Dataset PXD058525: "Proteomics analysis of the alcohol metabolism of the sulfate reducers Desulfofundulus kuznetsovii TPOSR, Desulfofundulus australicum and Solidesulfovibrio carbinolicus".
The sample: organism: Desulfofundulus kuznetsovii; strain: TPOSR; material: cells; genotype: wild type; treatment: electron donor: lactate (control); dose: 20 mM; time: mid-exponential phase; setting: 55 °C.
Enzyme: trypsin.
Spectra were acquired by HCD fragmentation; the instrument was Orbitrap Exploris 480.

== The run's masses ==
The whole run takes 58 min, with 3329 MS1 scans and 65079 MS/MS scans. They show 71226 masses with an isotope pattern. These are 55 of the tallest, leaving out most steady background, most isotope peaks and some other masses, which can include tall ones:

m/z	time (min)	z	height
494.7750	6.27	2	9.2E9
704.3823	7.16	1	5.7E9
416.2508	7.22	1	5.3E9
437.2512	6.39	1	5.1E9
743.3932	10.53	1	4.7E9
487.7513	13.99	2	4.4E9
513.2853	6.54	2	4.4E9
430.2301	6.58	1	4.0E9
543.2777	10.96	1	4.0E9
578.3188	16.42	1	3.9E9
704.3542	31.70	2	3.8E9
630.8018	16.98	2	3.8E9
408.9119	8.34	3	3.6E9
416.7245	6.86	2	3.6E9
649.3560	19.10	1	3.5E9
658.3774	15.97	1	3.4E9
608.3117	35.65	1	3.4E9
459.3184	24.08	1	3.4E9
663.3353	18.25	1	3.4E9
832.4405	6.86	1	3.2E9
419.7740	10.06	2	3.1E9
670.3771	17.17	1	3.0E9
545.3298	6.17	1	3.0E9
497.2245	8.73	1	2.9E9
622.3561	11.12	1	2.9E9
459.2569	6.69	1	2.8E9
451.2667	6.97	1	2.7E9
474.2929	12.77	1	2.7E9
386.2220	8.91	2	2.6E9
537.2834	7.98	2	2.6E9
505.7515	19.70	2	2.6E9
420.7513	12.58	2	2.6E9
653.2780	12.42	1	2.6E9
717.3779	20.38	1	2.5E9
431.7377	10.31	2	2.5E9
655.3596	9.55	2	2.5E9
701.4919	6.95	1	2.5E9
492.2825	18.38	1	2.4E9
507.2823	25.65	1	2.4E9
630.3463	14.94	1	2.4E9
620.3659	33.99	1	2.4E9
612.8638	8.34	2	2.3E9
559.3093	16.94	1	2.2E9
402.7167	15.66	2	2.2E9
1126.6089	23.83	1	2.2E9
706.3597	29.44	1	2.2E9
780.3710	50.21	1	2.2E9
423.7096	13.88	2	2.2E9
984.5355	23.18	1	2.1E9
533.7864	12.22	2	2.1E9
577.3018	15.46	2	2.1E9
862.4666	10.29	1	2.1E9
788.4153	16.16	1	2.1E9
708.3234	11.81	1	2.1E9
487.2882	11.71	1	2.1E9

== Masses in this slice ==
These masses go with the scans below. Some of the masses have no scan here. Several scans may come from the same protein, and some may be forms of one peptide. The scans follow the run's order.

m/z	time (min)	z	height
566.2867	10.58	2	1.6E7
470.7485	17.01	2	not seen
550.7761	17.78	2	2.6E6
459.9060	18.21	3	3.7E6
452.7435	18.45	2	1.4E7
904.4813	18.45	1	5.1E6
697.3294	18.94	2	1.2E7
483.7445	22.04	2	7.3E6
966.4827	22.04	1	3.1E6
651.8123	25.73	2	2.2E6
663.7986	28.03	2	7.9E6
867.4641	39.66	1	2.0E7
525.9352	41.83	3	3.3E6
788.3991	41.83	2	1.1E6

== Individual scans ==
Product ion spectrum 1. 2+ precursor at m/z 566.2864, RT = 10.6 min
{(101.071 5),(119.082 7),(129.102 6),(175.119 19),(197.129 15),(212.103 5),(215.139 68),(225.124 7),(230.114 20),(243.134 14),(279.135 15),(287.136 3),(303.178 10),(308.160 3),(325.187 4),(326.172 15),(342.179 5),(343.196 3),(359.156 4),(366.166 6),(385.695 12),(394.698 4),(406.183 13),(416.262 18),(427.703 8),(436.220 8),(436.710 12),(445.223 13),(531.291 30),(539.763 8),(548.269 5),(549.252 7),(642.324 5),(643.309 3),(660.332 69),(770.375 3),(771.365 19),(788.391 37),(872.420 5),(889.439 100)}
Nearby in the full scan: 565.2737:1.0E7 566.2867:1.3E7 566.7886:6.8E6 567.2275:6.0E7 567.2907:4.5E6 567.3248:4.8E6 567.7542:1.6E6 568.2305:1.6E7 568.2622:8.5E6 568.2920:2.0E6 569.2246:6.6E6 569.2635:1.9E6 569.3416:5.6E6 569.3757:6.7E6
Ion assignments: y1 175.119 | y2 303.178 | y3 416.262 | y4 531.291 | y5 660.332 | y6 788.391 | y6^2+ 394.698 | y7 889.439 | y7^2+ 445.223 | b2 243.134 | y5-H2O 642.324 | y5-NH3 643.309 | y6-H2O 770.375 | y6-NH3 771.365 | y6-H2O^2+ 385.695 | y7-NH3 872.420 | y7-H2O^2+ 436.220 | y7-NH3^2+ 436.710 | b2-H2O 225.124 | b3-H2O 326.172 | a2 215.139 | internal-TQ-H2O 212.103 | internal-TQ 230.114 | internal-ITQ-H2O 325.187 | internal-ITQ 343.196 | internal-TQE 359.156 | imm. Q 101.071
Peptide: EITQEDLQR
Reliability: 99%
Not ruled out: none

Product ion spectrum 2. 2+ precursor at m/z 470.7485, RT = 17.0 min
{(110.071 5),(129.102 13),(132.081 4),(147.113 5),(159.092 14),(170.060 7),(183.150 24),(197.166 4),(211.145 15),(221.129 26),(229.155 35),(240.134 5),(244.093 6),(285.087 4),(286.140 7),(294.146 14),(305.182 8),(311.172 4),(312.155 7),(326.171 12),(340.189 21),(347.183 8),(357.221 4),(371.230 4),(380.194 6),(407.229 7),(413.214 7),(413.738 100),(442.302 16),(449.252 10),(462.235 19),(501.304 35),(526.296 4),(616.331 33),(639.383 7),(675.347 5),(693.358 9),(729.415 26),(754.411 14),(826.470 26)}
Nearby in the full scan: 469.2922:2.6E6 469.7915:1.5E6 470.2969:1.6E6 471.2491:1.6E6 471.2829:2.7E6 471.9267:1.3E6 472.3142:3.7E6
Ion assignments: y1 147.113 | y3 413.214 | y4 526.296 | y5 639.383 | y6 754.411 | y1-H2O 129.102 | precursor-NH3^2+ 462.235 | imm. H 110.071 | imm. W 159.092
Peptide: WDLIHEK
Reliability: 90%
Not ruled out: none

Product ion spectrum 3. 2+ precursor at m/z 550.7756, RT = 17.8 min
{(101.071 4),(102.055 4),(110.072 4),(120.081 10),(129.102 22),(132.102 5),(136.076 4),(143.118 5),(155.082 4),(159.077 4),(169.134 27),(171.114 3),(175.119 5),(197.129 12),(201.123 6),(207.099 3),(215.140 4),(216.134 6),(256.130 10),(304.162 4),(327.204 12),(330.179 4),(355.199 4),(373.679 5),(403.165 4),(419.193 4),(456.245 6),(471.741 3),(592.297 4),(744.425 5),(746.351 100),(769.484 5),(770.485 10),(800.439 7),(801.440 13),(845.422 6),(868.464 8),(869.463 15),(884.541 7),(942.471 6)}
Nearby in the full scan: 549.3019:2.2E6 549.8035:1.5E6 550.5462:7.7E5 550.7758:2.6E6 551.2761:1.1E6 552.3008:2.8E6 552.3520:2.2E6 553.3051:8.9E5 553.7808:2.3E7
Ion assignments: y6 746.351 | y6^2+ 373.679 | y7 845.422 | y8 942.471 | y8^2+ 471.741 | b2 159.077 | b3 256.130 | b4 355.199 | a4 327.204
Peptide: TGPVPDRDLM
Reliability: 55%
Not ruled out: none

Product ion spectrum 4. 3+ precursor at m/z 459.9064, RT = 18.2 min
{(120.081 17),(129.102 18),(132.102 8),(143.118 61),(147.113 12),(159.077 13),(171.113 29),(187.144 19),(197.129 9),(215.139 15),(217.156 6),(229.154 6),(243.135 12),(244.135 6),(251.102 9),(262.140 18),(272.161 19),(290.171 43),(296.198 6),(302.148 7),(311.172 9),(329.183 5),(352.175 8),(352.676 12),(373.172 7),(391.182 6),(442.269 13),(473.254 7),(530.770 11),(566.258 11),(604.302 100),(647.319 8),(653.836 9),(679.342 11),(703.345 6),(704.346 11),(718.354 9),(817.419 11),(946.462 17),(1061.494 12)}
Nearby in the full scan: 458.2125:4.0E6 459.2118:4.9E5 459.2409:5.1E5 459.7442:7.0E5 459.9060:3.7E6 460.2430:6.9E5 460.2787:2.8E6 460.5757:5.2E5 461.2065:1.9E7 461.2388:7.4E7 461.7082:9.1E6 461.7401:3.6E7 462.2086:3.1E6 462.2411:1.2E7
Ion assignments: y1 147.113 | y2 262.140 | y3 391.182 | y8^2+ 473.254 | y9^2+ 530.770 | y10^2+ 604.302 | y11^2+ 653.836 | b2 171.113 | b7 817.419 | y1-H2O 129.102 | y3-H2O 373.172 | a2 143.118 | imm. F 120.081
Peptide: AVFDRIDAVEDK
Reliability: 99%
Not ruled out: none

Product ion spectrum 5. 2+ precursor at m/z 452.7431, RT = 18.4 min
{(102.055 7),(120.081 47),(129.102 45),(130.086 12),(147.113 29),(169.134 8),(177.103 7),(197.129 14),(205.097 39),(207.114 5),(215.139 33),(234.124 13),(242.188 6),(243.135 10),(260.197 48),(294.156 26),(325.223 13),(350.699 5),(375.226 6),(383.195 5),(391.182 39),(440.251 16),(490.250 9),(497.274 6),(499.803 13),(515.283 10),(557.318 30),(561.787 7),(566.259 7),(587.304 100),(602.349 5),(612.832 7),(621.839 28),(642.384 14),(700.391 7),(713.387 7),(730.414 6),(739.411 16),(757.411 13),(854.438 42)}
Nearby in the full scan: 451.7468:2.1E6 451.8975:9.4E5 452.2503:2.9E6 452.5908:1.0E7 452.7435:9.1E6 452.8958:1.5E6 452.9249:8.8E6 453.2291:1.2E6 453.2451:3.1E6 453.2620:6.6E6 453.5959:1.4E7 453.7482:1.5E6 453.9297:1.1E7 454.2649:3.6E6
Ion assignments: y3 391.182 | y4 490.250 | y5 587.304 | y5^2+ 294.156 | y6 700.391 | y6^2+ 350.699 | b2 205.097 | b7-H2O 739.411 | a2 177.103 | internal-PV-CO 169.134 | internal-PV 197.129 | internal-PVK 325.223 | internal-PVKD 440.251 | imm. E 102.055 | imm. F 120.081
Peptide: FGLPVKDE
Reliability: 99%
Not ruled out: none

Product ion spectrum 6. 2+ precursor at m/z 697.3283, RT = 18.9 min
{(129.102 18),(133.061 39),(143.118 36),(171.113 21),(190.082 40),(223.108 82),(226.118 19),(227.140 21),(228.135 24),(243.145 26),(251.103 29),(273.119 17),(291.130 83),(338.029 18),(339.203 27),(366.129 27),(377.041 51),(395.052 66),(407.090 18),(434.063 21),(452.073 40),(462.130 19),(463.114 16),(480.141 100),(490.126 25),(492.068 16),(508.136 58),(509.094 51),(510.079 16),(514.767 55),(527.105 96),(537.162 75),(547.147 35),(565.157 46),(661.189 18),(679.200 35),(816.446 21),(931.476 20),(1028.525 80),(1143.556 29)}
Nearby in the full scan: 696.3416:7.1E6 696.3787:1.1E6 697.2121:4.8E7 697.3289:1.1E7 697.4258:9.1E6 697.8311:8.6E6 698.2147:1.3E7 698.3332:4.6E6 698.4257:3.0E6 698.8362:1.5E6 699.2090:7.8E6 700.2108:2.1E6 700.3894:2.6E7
Ion assignments: y8 816.446 | y9 931.476 | y10 1028.525 | y10^2+ 514.767 | y11 1143.556 | b2 251.103 | b3 366.129 | y1-H2O 129.102 | a2 223.108
Peptide: SYDPDGDGLVEVK
Reliability: 85%
Not ruled out: none

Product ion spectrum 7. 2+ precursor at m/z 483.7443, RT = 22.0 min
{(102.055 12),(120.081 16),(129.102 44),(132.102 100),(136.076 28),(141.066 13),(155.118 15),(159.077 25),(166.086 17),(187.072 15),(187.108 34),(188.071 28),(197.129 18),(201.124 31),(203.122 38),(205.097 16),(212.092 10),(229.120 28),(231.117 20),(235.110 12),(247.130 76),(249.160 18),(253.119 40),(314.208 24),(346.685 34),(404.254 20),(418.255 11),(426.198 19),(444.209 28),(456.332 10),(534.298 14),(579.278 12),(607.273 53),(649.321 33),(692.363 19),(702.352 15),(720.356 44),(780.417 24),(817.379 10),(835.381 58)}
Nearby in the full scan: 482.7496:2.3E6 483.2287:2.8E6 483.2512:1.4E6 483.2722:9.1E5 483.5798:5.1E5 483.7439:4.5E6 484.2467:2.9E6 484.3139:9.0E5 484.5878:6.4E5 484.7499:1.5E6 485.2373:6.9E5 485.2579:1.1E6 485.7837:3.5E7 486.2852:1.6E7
Ion assignments: y1 132.102 | y2 247.130 | y6 780.417 | b2 187.072 | b4 444.209 | b5 607.273 | b6 720.356 | b7 835.381 | y2-H2O 229.120 | b4-H2O 426.198 | b6-H2O 702.352 | b7-H2O 817.379 | a2 159.077 | a5 579.278 | a6 692.363 | imm. E 102.055 | imm. Y 136.076
Peptide: GEKEYLDL
Reliability: 99%
Not ruled out: none

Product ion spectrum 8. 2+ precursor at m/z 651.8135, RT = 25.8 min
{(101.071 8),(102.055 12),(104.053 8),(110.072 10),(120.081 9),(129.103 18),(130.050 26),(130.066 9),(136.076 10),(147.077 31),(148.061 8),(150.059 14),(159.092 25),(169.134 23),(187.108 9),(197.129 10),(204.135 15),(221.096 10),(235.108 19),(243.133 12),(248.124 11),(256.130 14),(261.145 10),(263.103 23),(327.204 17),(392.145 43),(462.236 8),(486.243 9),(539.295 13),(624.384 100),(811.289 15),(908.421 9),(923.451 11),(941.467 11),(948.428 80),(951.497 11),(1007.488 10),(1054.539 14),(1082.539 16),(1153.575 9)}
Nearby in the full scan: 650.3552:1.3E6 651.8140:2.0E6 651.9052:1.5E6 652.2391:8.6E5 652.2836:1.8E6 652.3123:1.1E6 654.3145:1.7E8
Ion assignments: y1 150.059 | y2 221.096 | y8 948.428 | b3 256.130 | b9 951.497 | b10 1082.539 | b11 1153.575 | a10 1054.539 | imm. M 104.053
Peptide: TGPVPDRDLMAM
Reliability: 80%
Not ruled out: none

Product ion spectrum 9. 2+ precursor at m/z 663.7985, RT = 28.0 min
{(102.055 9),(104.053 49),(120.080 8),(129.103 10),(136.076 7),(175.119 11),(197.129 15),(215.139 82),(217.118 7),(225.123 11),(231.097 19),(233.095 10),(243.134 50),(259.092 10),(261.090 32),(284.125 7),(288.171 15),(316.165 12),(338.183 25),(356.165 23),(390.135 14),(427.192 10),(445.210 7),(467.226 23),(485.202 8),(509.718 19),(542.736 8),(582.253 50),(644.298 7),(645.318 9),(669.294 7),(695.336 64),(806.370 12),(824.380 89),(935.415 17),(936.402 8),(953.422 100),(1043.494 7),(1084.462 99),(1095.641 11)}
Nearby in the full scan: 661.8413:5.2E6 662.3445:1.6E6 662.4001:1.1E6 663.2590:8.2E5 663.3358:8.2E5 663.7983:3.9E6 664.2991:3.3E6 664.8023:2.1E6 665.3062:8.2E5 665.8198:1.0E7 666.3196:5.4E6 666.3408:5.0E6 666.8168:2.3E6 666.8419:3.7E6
Ion assignments: y1 175.119 | y2 338.183 | y3 467.226 | y4 582.253 | y5 695.336 | y6 824.380 | y7 953.422 | y8 1084.462 | y8^2+ 542.736 | b2 243.134 | y6-H2O 806.370 | y7-H2O 935.415 | y7-NH3 936.402 | b2-H2O 225.123 | b3-H2O 356.165 | b4-H2O 485.202 | a1 102.055 | a2 215.139 | internal-EE-CO 231.097 | internal-ME-CO 233.095 | internal-EE 259.092 | internal-ME 261.090 | internal-MEE 390.135 | imm. M 104.053 | imm. Y 136.076
Peptide: ELMEELDEYR
Reliability: 99%
Not ruled out: none

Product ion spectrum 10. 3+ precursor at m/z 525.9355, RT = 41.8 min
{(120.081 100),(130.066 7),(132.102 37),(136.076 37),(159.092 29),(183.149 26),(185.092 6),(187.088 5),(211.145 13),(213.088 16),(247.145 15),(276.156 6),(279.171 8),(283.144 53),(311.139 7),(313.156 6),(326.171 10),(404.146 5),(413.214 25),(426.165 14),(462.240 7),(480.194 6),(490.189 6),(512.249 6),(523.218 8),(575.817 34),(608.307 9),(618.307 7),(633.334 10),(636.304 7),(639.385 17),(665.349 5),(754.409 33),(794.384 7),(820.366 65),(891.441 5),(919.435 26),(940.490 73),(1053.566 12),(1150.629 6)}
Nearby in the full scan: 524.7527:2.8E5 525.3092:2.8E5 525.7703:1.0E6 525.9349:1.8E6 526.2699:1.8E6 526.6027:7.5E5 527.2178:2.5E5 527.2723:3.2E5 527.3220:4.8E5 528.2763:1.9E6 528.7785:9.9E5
Relative to scan 2, this peptide measures about 635.30 Da heavier. Recurring here: scan 2's y3, y5 and y6.
Ion assignments: y2 276.156 | y3 413.214 | y5 639.385 | y6 754.409 | y7 940.490 | y8 1053.566 | y9 1150.629 | y9^2+ 575.817 | y10^2+ 633.334 | b2 311.139 | b3 426.165 | b4 523.218 | b5 636.304 | y2-NH3^2+ 130.066 | y7-NH3^2+ 462.240 | a2 283.144 | a5 608.307 | internal-PI-CO 183.149 | internal-DP-CO 185.092 | internal-PI 211.145 | internal-DP 213.088 | internal-DPI 326.171 | internal-DPIW 512.249 | imm. F 120.081 | imm. Y 136.076 | imm. W 159.092
Peptide: FYDPIWDLIHEK
Reliability: 99%
Not ruled out: none

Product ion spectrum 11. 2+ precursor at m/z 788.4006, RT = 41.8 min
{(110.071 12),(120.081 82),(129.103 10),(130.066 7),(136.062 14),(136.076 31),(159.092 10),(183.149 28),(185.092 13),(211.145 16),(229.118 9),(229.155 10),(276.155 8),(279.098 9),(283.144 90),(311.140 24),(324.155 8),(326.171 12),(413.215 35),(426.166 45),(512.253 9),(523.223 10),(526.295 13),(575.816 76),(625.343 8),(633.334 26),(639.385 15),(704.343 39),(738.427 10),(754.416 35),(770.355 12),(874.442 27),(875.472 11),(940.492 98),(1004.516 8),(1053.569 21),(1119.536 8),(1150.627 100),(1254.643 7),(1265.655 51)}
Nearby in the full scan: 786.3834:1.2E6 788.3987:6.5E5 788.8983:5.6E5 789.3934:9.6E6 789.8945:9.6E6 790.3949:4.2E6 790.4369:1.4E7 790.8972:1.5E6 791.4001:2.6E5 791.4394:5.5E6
Same neutral mass as scan 10, in a different charge state and at about the same time. Recurring here: scan 10's y3, y5, y6, y7, y8, y9, y9^2+ and y10^2+.
Ion assignments: y2 276.155 | y3 413.215 | y4 526.295 | y5 639.385 | y6 754.416 | y7 940.492 | y8 1053.569 | y9 1150.627 | y9^2+ 575.816 | y10 1265.655 | y10^2+ 633.334 | b2 311.140 | b3 426.166 | b4 523.223 | y1-H2O 129.103 | a2 283.144 | internal-PI-CO 183.149 | internal-PI 211.145 | internal-DL 229.118 | internal-YD 279.098 | internal-DPI 326.171 | internal-DPIW 512.253 | imm. H 110.071 | imm. F 120.081 | imm. Y 136.076 | imm. W 159.092
Peptide: FYDPIWDLIHEK
Reliability: 99%
Not ruled out: none

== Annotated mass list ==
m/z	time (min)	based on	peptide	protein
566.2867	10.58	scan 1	EITQEDLQR	Radical SAM-linked protein (A0A1M6FIU3)
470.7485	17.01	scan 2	WDLIHEK	4Fe-4S dicluster domain-containing protein (A0A1M6DMA9)
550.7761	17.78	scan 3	TGPVPDRDLM (uncertain)	HepT-like domain-containing protein (A0A1M6K3R2), if the peptide is right
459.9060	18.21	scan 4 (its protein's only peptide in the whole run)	AVFDRIDAVEDK	gatA (rests on one peptide)
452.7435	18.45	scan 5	FGLPVKDE	Radical SAM-linked protein (A0A1M6FIU3)
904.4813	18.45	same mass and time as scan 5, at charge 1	FGLPVKDE	Radical SAM-linked protein (A0A1M6FIU3)
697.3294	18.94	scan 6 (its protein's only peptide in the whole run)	SYDPDGDGLVEVK	Copper amine oxidase N-terminal domain-containing protein (A0A1M6FI47) (rests on one peptide)
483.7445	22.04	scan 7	GEKEYLDL	Radical SAM-linked protein (A0A1M6FIU3)
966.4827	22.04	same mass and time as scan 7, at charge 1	GEKEYLDL	Radical SAM-linked protein (A0A1M6FIU3)
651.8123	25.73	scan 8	TGPVPDRDLMAM (uncertain)	HepT-like domain-containing protein (A0A1M6K3R2), if the peptide is right
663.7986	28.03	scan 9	ELMEELDEYR	HepT-like domain-containing protein (A0A1M6K3R2)
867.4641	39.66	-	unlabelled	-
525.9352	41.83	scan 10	FYDPIWDLIHEK	4Fe-4S dicluster domain-containing protein (A0A1M6DMA9)
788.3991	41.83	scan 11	FYDPIWDLIHEK	4Fe-4S dicluster domain-containing protein (A0A1M6DMA9)

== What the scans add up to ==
- Scans 1, 5 and 7: 3 peptides of Radical SAM-linked protein (SAMN02745219_01482, A0A1M6FIU3, Desulfofundulus thermosubterraneus). These scans cover residues 61-68, 124-132 and 202-209 of its 229 residues.
- Scans 2, 10 and 11: 2 peptides of 4Fe-4S dicluster domain-containing protein (SAMN02745219_00970, A0A1M6DMA9, Desulfofundulus thermosubterraneus). These scans cover residues 218-229 of its 341 residues.